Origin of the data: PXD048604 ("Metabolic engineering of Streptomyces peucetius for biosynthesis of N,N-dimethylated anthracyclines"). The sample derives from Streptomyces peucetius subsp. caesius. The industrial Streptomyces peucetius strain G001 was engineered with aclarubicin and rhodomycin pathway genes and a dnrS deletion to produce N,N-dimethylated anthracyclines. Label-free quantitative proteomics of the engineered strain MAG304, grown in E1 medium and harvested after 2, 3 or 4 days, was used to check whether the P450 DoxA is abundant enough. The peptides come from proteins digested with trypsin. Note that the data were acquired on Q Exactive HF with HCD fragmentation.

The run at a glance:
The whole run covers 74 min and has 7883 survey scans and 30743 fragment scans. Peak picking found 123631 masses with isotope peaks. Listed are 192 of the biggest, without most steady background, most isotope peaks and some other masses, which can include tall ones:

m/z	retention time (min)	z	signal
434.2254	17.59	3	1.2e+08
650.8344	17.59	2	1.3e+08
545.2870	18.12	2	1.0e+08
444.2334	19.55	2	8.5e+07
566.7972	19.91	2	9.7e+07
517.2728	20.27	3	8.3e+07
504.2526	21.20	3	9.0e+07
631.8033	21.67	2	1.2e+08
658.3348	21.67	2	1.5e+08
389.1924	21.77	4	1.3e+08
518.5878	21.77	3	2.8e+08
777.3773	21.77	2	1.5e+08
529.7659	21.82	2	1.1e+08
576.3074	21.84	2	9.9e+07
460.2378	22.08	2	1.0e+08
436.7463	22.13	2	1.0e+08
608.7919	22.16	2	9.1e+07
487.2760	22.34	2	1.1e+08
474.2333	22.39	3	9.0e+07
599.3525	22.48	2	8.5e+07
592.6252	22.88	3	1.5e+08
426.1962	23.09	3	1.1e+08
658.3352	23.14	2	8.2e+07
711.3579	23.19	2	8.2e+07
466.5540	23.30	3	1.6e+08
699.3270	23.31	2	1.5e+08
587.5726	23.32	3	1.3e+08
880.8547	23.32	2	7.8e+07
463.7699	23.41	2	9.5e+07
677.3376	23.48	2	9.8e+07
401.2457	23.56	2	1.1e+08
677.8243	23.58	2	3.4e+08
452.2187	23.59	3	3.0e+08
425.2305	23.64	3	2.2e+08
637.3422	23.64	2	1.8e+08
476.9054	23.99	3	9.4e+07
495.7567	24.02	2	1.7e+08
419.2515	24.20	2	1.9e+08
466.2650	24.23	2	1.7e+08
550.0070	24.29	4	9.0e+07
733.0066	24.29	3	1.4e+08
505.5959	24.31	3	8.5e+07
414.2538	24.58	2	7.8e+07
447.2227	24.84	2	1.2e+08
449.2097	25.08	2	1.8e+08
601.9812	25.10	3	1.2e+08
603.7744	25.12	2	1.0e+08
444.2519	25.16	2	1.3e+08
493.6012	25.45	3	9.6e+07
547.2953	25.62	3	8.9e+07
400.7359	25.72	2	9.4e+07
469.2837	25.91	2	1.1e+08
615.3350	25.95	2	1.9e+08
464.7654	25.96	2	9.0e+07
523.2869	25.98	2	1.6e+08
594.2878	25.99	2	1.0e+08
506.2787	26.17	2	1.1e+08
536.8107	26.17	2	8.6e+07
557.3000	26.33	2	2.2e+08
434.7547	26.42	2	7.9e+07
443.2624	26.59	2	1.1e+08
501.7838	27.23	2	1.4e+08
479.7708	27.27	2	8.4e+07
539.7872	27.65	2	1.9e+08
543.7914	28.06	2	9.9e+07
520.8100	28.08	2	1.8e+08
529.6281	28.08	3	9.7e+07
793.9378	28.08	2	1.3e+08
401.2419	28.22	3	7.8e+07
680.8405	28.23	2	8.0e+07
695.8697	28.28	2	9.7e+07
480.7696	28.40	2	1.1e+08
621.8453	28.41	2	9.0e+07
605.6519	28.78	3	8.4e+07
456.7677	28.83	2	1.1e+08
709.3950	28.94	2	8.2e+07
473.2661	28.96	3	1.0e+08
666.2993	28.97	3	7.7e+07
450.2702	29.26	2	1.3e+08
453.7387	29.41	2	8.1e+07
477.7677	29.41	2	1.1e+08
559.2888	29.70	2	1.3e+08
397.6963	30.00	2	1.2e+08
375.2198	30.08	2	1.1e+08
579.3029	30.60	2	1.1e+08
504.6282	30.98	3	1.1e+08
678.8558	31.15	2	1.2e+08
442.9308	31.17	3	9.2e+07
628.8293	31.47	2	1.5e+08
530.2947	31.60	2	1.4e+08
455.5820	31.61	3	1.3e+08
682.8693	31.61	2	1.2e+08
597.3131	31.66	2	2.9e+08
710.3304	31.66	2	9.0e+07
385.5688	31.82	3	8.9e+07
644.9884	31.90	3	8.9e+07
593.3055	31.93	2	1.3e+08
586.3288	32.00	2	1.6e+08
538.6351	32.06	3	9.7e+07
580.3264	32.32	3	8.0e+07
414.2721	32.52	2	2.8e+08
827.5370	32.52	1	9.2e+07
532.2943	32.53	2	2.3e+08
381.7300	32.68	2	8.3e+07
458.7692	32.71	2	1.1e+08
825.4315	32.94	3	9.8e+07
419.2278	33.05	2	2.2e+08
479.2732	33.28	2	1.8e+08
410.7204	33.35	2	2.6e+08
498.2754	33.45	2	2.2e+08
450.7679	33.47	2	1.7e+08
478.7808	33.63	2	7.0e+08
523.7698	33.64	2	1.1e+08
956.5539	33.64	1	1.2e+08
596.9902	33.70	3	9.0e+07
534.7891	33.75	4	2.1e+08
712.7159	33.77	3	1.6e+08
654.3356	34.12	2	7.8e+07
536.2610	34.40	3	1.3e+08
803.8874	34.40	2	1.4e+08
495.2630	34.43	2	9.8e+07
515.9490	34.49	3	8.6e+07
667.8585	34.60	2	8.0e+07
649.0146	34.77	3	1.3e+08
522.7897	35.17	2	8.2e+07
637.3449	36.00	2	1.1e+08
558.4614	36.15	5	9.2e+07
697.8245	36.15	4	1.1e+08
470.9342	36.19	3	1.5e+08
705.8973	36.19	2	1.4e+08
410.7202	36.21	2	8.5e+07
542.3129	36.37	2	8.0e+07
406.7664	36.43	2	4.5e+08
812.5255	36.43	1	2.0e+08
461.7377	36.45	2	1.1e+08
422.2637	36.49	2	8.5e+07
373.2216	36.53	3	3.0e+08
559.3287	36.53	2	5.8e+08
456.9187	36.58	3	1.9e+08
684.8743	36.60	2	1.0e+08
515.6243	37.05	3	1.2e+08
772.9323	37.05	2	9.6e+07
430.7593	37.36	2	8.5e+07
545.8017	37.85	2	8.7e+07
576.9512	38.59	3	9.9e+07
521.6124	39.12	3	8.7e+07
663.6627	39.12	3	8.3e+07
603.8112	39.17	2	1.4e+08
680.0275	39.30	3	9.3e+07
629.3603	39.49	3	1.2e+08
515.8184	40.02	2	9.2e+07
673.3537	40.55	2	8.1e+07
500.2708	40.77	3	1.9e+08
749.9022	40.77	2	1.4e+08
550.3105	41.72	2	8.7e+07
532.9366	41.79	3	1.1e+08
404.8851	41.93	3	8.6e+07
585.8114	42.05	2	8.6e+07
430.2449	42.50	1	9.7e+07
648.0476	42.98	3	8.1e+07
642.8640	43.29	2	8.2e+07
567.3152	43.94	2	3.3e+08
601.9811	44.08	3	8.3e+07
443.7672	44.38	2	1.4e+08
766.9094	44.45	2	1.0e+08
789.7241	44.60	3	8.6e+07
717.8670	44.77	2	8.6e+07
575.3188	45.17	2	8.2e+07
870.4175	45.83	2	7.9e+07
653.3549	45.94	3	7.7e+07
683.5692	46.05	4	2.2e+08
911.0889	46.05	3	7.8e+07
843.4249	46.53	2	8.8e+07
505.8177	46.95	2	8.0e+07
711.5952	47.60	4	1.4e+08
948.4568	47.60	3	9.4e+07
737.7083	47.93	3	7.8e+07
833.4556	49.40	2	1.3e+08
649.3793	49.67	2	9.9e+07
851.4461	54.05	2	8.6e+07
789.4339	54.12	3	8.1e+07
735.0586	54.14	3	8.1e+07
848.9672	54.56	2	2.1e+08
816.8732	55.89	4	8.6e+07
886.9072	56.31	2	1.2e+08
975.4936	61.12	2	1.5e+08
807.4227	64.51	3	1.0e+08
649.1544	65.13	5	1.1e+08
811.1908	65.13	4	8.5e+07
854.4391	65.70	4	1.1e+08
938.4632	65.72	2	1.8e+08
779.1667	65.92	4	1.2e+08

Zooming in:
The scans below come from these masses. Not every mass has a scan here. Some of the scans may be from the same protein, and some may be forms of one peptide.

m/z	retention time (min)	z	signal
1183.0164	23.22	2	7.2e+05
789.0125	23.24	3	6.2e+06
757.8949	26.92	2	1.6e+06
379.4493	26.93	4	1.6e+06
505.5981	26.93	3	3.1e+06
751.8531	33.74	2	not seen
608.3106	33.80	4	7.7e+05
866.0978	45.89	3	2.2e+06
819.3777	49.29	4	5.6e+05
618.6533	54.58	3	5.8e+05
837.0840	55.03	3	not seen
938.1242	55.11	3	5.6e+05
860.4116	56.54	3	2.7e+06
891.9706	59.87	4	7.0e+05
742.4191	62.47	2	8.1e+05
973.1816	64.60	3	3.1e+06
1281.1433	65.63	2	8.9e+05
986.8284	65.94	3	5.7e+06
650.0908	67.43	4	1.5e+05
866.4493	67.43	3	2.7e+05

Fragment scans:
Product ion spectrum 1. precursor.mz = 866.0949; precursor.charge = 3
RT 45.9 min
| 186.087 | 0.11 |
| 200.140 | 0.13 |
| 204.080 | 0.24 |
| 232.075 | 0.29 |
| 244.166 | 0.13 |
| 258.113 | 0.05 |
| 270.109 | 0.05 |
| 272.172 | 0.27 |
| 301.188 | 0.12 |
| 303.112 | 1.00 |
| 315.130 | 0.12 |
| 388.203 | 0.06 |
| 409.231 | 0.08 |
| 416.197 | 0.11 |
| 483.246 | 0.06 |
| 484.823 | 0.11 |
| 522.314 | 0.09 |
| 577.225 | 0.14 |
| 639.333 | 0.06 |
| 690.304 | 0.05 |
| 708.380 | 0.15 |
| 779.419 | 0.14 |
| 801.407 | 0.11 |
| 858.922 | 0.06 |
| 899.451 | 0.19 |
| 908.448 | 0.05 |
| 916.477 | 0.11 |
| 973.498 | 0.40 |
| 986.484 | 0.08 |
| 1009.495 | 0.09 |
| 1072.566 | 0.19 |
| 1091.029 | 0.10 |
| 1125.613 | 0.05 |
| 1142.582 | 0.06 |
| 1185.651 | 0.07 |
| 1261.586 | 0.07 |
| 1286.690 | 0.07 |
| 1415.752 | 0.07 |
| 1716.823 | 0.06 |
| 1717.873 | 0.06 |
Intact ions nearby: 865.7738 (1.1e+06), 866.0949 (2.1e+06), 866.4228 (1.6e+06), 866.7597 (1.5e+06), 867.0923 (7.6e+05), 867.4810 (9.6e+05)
Sequence: C[Carbamidomethyl]AALYTTVDGEETLVGHAGELHPR (highly likely, 90%)
Peak assignments:
- a2, 204.080
- b2, 232.075
- y2, 272.172
- b3, 303.112
- a4, 388.203
- y3, 409.231
- b4, 416.197
- y4, 522.314
- y6, 708.380
- y7, 779.419
- y15++, 801.407
- y16++, 858.922
- y8-NH3, 899.451
- y17++, 908.448
- y8, 916.477
- y9, 973.498
- y19++, 1009.495
- y10, 1072.566
- y20++, 1091.029
- y11, 1185.651
- y12, 1286.690
- y13, 1415.752
- y16, 1716.823

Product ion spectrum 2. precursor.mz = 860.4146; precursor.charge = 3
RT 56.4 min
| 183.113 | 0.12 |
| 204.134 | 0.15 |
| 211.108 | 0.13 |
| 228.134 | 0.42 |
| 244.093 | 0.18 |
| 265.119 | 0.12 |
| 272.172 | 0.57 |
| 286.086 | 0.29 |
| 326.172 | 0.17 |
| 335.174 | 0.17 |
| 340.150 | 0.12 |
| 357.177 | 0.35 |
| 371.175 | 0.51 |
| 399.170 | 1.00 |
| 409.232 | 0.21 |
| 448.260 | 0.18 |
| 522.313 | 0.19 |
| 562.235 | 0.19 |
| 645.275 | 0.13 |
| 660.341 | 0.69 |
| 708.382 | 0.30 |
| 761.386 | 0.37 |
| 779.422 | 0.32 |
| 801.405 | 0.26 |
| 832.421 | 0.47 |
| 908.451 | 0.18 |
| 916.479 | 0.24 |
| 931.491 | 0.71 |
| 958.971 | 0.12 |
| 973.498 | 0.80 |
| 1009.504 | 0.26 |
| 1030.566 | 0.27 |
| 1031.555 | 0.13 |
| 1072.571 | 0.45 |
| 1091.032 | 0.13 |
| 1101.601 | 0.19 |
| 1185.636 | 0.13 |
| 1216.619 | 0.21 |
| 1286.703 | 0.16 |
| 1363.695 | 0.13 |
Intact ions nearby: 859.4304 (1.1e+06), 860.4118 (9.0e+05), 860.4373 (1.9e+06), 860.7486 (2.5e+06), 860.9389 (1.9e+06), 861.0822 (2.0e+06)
Compared with scan 1, the neutral mass is about 17.04 Da lighter. Shared peaks include that scan's y9, y10, y11, y12, y15++, y17++, y19++ and y20++.
Sequence: C[Pyro-carbamidomethyl]AALYTTVDGEETLVGHAGELHPR (more likely than not, 70%); alternatively other (less likely, 30%)
Peak assignments:
- internal-YT, 265.119
- y2, 272.172
- b3, 286.086
- a4, 371.175
- b4, 399.170
- y3, 409.232
- y4, 522.313
- b5, 562.235
- b6-H2O, 645.275
- y6, 708.382
- y7, 779.422
- y15++, 801.405
- y17++, 908.451
- y8, 916.479
- y18++, 958.971
- y9, 973.498
- y19++, 1009.504
- y10, 1072.571
- y20++, 1091.032
- y11, 1185.636
- y12, 1286.703

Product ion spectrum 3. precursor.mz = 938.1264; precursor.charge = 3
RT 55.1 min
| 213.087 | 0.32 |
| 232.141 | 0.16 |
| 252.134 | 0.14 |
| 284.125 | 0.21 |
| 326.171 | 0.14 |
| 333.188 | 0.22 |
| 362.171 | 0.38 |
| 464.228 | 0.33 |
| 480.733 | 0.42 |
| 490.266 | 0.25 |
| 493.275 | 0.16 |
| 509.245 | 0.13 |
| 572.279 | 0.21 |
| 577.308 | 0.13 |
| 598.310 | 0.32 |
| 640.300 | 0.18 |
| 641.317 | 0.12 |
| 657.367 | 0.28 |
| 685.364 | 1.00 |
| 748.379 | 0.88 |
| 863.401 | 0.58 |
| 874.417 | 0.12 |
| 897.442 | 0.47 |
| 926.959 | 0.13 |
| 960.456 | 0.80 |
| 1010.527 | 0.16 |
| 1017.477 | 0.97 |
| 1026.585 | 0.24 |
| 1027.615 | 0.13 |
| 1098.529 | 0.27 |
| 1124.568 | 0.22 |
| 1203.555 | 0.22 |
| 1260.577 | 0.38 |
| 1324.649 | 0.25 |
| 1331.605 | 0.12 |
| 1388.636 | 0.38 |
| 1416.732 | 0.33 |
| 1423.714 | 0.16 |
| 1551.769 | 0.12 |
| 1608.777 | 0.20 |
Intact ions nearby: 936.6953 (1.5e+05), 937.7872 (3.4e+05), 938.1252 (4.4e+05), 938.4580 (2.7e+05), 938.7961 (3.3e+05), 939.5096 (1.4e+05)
Sequence: ARDTGALPDLNAEVGAGWGPN[Deamidated]GNIMTGR with an M+1 precursor (highly likely, 90%)
Peak assignments:
- internal-PD, 213.087
- y2, 232.141
- internal-LPD, 326.171
- y3, 333.188
- y4, 464.228
- y9++, 480.733
- y10++, 509.245
- b6, 572.279
- y5, 577.308
- b12++, 598.310
- a7, 657.367
- b7, 685.364
- y7, 748.379
- y8, 863.401
- b9, 897.442
- y9, 960.456
- b10, 1010.527
- y10, 1017.477
- b11, 1124.568
- y11, 1203.555
- y12, 1260.577
- b13, 1324.649
- y13, 1331.605
- y14, 1388.636
- b14, 1423.714
- b16, 1551.769

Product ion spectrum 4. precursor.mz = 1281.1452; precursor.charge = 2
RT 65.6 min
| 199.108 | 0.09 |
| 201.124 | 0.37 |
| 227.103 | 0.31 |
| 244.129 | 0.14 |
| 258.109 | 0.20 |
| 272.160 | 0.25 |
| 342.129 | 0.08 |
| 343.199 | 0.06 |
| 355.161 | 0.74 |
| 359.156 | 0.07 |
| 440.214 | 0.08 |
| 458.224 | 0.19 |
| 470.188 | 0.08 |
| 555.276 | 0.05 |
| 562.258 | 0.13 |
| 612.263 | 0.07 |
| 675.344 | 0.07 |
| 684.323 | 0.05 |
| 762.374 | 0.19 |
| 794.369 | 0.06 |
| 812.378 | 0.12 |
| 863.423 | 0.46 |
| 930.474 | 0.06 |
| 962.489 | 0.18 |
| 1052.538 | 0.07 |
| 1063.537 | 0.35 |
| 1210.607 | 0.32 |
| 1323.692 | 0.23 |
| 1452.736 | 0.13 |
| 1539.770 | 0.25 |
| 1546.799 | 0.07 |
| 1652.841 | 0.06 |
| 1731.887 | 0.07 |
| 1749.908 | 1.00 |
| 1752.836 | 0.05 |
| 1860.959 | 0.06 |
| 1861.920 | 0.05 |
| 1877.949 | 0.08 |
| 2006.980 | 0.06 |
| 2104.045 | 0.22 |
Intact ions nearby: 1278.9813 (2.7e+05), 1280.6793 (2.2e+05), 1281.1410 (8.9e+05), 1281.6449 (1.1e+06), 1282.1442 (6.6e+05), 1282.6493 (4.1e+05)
Sequence: TVAADPEQPLSELFTVTSLRSDNA (almost certain, 99%)
Peak assignments:
- internal-PE-CO, 199.108
- b2, 201.124
- internal-PE, 227.103
- internal-EQ, 258.109
- b3, 272.160
- internal-DPE, 342.129
- b4, 343.199
- internal-PEQ, 355.161
- b5-H2O, 440.214
- b5, 458.224
- internal-DPEQ, 470.188
- b6, 555.276
- y5, 562.258
- y6, 675.344
- b7, 684.323
- y7, 762.374
- b8-H2O, 794.369
- b8, 812.378
- y8, 863.423
- y17-H2O++, 930.474
- y9, 962.489
- y19++, 1052.538
- y10, 1063.537
- y11, 1210.607
- y12, 1323.692
- y13, 1452.736
- y14, 1539.770
- y15, 1652.841
- y16-H2O, 1731.887
- y16, 1749.908
- y17, 1877.949
- y18, 2006.980
- y19, 2104.045

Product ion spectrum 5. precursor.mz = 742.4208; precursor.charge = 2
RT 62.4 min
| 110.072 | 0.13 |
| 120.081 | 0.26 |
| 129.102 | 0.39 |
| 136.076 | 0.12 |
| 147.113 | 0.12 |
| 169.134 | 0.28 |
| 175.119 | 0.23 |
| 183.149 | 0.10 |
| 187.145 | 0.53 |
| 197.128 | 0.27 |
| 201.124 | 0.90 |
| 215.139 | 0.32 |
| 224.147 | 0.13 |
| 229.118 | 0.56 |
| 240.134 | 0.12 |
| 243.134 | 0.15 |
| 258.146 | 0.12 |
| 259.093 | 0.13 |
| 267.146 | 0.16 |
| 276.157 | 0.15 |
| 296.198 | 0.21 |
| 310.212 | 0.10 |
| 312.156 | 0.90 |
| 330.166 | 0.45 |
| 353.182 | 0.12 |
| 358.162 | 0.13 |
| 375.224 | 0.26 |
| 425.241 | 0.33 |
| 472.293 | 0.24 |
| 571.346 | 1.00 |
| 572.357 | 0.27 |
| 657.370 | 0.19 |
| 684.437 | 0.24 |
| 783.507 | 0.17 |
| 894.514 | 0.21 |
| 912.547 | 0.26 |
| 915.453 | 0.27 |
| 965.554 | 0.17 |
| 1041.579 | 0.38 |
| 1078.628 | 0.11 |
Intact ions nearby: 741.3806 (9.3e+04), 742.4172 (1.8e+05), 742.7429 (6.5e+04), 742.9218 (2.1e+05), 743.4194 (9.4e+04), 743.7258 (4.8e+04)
Sequence: DITIEEVLPVVEK (almost certain, 99%)
From: Octanoyltransferase (lipB, A0ABY6I425)
Peak assignments:
- y1-H2O, 129.102
- y1, 147.113
- internal-PV-CO, 169.134
- internal-IT-CO, 187.145
- internal-PV, 197.128
- a2, 201.124
- internal-IT, 215.139
- b2, 229.118
- internal-IE, 243.134
- y2-H2O, 258.146
- internal-EE, 259.093
- y2, 276.157
- internal-PVV, 296.198
- internal-VLP, 310.212
- b3-H2O, 312.156
- b3, 330.166
- internal-EEV, 358.162
- y3, 375.224
- b4-H2O, 425.241
- y5, 571.346
- y6, 684.437
- y7, 783.507
- y8-H2O, 894.514
- y8, 912.547
- y9, 1041.579

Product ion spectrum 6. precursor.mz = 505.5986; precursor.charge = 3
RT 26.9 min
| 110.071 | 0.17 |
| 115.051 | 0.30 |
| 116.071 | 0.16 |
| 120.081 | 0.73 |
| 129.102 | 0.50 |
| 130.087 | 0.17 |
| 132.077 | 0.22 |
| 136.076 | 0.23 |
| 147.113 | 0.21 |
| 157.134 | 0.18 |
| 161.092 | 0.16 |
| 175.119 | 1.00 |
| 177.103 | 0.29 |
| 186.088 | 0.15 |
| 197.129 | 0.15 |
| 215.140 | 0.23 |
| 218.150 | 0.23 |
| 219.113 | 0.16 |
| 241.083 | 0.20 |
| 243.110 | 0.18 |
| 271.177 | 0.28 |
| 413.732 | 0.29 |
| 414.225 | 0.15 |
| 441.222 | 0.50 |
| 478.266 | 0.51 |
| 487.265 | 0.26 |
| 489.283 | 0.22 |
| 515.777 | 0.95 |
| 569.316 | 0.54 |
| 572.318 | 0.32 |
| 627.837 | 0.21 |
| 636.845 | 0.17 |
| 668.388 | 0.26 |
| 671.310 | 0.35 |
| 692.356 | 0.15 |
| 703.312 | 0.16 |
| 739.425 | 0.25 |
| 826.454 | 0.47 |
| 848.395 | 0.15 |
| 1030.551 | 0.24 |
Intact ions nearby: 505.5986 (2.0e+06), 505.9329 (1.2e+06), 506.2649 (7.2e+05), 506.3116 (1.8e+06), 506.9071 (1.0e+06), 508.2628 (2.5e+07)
Sequence: GGQELGFSAVKHER (almost certain, 99%)
Peak assignments:
- imm H, 110.071
- b2, 115.051
- imm F, 120.081
- y1, 175.119
- internal-GQ, 186.088
- b3, 243.110
- y7++, 413.732
- y3, 441.222
- y8-H2O++, 478.266
- y8++, 487.265
- y9++, 515.777
- y4, 569.316
- y10++, 572.318
- y11-H2O++, 627.837
- y11++, 636.845
- y5, 668.388
- b7-H2O, 671.310
- y12-NH3++, 692.356
- y6, 739.425
- y7, 826.454
- y9, 1030.551

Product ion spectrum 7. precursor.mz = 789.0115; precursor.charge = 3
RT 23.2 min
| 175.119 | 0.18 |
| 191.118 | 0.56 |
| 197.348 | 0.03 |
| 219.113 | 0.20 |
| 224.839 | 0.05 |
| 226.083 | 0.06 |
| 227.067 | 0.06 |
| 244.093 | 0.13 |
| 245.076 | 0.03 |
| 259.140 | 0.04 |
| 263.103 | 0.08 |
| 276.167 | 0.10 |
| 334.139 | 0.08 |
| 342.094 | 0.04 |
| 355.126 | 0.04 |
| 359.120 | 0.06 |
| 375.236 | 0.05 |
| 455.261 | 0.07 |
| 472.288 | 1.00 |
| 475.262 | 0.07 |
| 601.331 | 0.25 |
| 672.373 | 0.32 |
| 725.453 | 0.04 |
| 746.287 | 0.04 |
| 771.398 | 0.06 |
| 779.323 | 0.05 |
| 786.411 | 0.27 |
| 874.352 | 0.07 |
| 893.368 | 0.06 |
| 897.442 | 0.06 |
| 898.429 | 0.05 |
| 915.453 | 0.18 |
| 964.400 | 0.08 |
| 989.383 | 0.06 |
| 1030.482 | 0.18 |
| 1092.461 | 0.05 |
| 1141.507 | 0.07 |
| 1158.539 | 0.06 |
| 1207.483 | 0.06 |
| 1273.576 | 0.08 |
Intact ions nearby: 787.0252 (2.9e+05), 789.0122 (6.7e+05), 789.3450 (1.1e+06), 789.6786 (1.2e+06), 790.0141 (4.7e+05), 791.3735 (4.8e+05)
Sequence: AFDSDKDNAQDQDENAEPVTR (almost certain, 99%)
Peak assignments:
- y1, 175.119
- a2, 191.118
- b2, 219.113
- internal-DE-H2O, 227.067
- internal-QD, 244.093
- internal-DE, 245.076
- y2-NH3, 259.140
- internal-FD, 263.103
- y2, 276.167
- b3, 334.139
- internal-DQD, 359.120
- y3, 375.236
- y4-NH3, 455.261
- y4, 472.288
- y5, 601.331
- y6, 672.373
- b7, 779.323
- y7, 786.411
- b8, 893.368
- y8-H2O, 897.442
- y8-NH3, 898.429
- y8, 915.453
- b9, 964.400
- y9, 1030.482
- b10, 1092.461
- y10-NH3, 1141.507
- y10, 1158.539
- b11, 1207.483
- y11, 1273.576

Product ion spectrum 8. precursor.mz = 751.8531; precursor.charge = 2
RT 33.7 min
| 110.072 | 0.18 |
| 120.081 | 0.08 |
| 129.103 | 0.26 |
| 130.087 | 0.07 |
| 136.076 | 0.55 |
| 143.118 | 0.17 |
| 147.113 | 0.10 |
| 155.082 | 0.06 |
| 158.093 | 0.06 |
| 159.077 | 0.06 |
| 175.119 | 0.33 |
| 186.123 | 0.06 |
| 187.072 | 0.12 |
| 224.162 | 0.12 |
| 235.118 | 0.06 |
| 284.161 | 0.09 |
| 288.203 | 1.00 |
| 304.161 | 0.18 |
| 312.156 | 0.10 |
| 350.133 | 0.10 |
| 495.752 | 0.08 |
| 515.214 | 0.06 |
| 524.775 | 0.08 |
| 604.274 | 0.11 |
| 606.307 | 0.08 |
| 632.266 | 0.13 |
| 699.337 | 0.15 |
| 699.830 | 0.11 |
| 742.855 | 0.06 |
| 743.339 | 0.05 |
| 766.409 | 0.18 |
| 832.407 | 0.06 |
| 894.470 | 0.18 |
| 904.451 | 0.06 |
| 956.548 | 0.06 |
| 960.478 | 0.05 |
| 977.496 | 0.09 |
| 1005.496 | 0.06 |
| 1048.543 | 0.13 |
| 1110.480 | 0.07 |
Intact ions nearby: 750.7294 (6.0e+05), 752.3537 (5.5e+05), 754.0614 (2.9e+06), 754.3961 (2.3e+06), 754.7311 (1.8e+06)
Sequence: not identified

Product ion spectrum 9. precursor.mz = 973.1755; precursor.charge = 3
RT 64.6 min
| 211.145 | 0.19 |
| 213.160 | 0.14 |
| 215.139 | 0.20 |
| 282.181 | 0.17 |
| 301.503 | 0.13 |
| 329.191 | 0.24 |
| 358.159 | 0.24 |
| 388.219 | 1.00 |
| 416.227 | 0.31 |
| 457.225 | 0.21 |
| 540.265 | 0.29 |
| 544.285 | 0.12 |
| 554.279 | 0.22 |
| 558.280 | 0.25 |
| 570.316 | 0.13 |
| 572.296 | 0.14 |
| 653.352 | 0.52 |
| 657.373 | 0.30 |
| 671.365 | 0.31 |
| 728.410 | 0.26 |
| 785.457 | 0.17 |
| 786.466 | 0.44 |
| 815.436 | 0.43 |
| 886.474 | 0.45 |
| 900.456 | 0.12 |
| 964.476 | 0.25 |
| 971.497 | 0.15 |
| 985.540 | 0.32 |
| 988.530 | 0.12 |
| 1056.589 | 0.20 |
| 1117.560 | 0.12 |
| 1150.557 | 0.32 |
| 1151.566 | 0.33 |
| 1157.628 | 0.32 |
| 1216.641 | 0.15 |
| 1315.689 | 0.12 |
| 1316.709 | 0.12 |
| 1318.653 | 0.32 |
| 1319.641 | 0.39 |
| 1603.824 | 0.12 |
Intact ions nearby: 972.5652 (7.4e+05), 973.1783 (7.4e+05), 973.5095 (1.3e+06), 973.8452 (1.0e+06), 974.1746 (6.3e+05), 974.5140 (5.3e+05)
Sequence: IVADDC[Carbamidomethyl]LLATNTSSLSVTAVASALQSPGR (highly likely, 90%)
Peak assignments:
- b2, 213.160
- y3, 329.191
- y4, 416.227
- y5, 544.285
- y12-H2O++, 570.316
- y6, 657.373
- y7, 728.410
- y8, 815.436
- y9, 886.474
- b8, 900.456
- b9, 971.497
- y10, 985.540
- y11, 1056.589
- y12, 1157.628

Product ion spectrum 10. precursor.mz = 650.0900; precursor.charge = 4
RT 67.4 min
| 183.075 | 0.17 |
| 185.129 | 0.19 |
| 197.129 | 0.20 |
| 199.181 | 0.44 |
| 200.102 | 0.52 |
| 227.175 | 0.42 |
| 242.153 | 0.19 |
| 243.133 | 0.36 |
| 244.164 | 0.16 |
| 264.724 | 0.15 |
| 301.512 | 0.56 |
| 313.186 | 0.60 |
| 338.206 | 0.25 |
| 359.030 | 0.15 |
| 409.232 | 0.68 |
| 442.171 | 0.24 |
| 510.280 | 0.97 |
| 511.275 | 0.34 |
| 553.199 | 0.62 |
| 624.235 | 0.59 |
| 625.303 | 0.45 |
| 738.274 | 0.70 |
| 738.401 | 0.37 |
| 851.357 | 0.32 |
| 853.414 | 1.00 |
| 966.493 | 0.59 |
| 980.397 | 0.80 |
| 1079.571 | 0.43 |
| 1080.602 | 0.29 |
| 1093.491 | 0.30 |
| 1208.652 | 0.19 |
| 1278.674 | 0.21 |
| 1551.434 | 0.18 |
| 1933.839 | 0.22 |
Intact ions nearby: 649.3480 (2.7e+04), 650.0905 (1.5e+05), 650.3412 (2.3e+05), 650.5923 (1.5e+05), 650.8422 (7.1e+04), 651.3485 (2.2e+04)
Sequence: HGDDQANLELLLAQLLDIDTPHR (almost certain, 99%)
Peak assignments:
- internal-LA, 185.129
- internal-LL-CO, 199.181
- internal-QA, 200.102
- internal-LL, 227.175
- internal-LE, 243.133
- internal-LAQ, 313.186
- y3, 409.232
- y4, 510.280
- b5, 553.199
- b6, 624.235
- y5, 625.303
- b7, 738.274
- y6, 738.401
- b8, 851.357
- y7, 853.414
- y8, 966.493
- b9, 980.397
- y9, 1079.571
- b10, 1093.491
- y11, 1278.674

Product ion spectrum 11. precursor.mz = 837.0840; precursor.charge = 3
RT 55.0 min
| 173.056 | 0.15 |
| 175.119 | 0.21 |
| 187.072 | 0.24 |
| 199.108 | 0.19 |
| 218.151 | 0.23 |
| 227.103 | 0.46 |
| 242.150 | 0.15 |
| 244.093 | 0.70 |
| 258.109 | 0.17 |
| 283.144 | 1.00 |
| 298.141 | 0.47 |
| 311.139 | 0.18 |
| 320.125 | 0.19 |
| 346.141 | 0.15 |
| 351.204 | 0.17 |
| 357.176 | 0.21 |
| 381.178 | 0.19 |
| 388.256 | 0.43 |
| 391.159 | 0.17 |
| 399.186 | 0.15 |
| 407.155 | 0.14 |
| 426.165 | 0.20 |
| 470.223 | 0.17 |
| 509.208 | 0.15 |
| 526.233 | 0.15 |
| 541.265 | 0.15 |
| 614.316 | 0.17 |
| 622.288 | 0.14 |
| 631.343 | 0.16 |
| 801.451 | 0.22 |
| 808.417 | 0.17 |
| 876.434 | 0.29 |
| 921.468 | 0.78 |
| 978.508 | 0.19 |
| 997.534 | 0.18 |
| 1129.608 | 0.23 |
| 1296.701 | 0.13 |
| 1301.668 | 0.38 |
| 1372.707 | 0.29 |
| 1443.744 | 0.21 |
Sequence: YFDGALPEATAAGDAEKAVQDGLAK with an M+1 precursor (almost certain, 99%)
Peak assignments:
- internal-DG, 173.056
- internal-DA, 187.072
- internal-PE-CO, 199.108
- y2, 218.151
- internal-PE, 227.103
- internal-GAL, 242.150
- internal-QD, 244.093
- a2, 283.144
- internal-PEA, 298.141
- b2, 311.139
- internal-FDG, 320.125
- internal-DGAL, 357.176
- y4, 388.256
- internal-FDGA, 391.159
- internal-PEAT, 399.186
- b3, 426.165
- internal-PEATA, 470.223
- internal-PEATAA, 541.265
- y6-NH3, 614.316
- y6, 631.343
- y8, 801.451
- y17++, 808.417
- y19++, 921.468
- y11, 1129.608
- y13, 1301.668
- y14, 1372.707
- y15, 1443.744

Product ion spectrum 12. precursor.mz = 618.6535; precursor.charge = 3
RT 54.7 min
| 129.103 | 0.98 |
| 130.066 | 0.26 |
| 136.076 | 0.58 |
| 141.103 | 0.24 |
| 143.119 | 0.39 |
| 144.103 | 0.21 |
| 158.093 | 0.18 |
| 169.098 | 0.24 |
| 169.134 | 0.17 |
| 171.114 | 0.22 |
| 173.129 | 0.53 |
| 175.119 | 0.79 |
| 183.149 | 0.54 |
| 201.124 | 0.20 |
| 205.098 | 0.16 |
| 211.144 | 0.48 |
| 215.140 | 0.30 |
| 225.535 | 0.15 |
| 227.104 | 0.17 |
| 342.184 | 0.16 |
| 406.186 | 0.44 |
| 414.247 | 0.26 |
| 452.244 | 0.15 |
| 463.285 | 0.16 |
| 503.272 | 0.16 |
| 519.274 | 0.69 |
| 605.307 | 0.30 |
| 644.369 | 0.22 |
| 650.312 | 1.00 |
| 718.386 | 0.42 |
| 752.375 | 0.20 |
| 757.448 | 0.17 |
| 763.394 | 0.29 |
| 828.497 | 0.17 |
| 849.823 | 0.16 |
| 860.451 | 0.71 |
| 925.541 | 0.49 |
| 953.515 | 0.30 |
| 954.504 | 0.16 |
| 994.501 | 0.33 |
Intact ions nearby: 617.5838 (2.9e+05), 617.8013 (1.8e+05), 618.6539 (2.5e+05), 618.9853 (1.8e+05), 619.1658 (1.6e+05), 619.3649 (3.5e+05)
Sequence: IPVHEAAFEPLMLAC[Carbamidomethyl]R (almost certain, 99%)
From: WYL domain-containing protein (OGH68_06840, A0ABY6I2K5)
Peak assignments:
- y1-NH3, 158.093
- y1, 175.119
- a2, 183.149
- b2, 211.144
- internal-EP, 227.104
- internal-PLM, 342.184
- y3, 406.186
- y4, 519.274
- internal-PVHEAA, 605.307
- y5, 650.312
- b7, 718.386
- y6, 763.394
- y7, 860.451
- b9, 994.501

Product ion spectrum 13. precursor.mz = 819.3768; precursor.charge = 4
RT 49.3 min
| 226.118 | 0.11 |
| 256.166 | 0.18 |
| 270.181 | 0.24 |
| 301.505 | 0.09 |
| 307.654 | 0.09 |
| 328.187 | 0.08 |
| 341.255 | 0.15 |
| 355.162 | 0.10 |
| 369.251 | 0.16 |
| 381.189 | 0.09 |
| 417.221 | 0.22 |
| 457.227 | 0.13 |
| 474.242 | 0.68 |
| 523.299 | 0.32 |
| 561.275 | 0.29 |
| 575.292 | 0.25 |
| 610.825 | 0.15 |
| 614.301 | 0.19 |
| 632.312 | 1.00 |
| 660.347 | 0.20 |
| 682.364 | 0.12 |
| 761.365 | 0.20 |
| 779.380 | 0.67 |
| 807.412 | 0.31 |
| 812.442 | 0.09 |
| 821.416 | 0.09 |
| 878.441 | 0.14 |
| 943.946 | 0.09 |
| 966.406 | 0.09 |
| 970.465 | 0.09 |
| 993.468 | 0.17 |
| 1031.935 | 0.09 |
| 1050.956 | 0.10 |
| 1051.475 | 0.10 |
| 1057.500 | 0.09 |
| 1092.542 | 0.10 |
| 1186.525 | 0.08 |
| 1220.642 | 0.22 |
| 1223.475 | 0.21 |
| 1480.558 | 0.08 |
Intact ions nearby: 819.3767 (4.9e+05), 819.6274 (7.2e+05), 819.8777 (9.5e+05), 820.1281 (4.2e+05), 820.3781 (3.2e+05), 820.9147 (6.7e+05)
Sequence: unassigned

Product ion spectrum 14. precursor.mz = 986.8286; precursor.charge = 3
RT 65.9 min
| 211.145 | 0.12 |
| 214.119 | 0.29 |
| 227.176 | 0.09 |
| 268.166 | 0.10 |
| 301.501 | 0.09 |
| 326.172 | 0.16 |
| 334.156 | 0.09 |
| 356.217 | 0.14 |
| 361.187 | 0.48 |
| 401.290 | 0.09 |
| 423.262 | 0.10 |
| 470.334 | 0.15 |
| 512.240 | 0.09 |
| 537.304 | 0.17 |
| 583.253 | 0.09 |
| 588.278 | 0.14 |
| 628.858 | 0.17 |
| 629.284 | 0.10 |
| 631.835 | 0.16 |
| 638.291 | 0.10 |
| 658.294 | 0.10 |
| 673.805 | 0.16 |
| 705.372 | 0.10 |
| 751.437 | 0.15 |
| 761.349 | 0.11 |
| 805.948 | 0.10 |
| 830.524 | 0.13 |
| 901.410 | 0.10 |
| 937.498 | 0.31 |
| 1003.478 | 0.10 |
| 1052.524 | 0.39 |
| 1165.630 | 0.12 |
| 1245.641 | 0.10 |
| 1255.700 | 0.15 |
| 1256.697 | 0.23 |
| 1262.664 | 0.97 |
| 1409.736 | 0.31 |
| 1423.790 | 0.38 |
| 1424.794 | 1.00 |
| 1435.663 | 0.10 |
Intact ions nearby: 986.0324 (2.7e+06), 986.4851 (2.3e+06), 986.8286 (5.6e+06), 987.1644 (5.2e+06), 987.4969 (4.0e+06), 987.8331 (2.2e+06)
Sequence: no reliable match

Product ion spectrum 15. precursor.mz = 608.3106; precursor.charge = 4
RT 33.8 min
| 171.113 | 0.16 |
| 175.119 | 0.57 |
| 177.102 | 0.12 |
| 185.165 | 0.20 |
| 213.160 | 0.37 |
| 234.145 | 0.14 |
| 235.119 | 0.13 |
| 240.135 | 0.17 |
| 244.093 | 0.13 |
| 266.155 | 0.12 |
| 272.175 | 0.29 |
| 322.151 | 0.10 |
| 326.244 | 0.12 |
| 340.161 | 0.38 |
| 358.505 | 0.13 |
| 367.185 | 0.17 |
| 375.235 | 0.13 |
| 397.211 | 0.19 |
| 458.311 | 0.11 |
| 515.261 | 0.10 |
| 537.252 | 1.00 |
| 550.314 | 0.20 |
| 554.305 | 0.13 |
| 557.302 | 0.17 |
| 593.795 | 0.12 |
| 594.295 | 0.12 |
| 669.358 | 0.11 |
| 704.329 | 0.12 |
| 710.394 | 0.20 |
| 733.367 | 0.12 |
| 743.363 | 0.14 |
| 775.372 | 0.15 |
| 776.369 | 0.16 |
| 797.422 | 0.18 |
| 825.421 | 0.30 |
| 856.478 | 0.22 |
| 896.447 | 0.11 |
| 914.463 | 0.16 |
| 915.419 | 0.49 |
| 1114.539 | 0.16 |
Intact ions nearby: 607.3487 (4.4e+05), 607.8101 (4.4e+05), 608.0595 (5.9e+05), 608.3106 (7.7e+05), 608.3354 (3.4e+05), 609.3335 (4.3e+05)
Sequence: no confident match

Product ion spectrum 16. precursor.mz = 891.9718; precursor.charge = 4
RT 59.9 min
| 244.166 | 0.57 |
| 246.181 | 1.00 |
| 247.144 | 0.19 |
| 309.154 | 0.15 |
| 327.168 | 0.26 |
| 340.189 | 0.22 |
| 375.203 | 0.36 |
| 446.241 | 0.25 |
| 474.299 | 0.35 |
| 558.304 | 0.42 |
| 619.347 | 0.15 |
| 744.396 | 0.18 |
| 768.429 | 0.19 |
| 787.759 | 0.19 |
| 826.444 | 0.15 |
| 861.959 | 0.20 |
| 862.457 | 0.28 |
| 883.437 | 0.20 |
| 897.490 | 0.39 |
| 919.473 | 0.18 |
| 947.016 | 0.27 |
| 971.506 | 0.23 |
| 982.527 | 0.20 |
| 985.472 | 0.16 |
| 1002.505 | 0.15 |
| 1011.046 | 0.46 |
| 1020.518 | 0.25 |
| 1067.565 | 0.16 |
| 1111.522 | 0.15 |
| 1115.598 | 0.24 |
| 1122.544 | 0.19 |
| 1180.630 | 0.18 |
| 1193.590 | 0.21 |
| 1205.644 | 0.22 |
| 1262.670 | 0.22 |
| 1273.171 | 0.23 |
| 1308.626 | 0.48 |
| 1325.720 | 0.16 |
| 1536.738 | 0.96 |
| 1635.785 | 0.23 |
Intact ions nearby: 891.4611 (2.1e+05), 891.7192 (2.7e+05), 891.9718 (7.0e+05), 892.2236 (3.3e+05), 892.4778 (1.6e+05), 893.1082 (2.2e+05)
Sequence: FVQAPQTFTPSPEIGAVAALEFGPHGKVTAAAEPK with an M+1 precursor (highly likely, 90%)
Peak assignments:
- y2, 244.166
- b2, 247.144
- internal-PQT-H2O, 309.154
- internal-PQT, 327.168
- internal-PEI, 340.189
- b3, 375.203
- b4, 446.241
- y8-H2O, 768.429
- y16++, 826.444
- y17++, 861.959
- y17++ 13C, 862.457
- y18++, 897.490
- b8, 919.473
- y19++, 947.016
- y20++, 982.527
- b9-H2O, 1002.505
- y21++, 1011.046
- b9, 1020.518
- y24++, 1180.630
- y13, 1262.670

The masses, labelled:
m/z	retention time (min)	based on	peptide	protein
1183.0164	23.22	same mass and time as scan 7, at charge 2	AFDSDKDNAQDQDENAEPVTR	-
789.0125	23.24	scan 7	AFDSDKDNAQDQDENAEPVTR	-
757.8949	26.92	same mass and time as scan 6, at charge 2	GGQELGFSAVKHER	-
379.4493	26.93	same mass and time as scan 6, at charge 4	GGQELGFSAVKHER	-
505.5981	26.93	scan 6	GGQELGFSAVKHER	-
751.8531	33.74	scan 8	unknown	-
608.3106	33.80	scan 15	unknown	-
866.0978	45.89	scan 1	C[Carbamidomethyl]AALYTTVDGEETLVGHAGELHPR	-
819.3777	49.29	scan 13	unknown	-
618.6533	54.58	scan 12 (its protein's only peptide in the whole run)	IPVHEAAFEPLMLAC[Carbamidomethyl]R	WYL domain-containing protein (A0ABY6I2K5) (rests on one peptide)
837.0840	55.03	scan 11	YFDGALPEATAAGDAEKAVQDGLAK with an M+1 precursor	-
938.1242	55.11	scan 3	ARDTGALPDLNAEVGAGWGPN[Deamidated]GNIMTGR with an M+1 precursor	-
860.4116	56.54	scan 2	C[Pyro-carbamidomethyl]AALYTTVDGEETLVGHAGELHPR (uncertain)	-
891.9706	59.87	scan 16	FVQAPQTFTPSPEIGAVAALEFGPHGKVTAAAEPK with an M+1 precursor	-
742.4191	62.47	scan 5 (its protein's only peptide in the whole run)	DITIEEVLPVVEK	lipB (rests on one peptide)
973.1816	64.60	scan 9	IVADDC[Carbamidomethyl]LLATNTSSLSVTAVASALQSPGR	-
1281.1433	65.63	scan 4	TVAADPEQPLSELFTVTSLRSDNA	-
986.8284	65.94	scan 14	unknown	-
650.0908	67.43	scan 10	HGDDQANLELLLAQLLDIDTPHR	-
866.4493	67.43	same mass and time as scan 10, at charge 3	HGDDQANLELLLAQLLDIDTPHR	-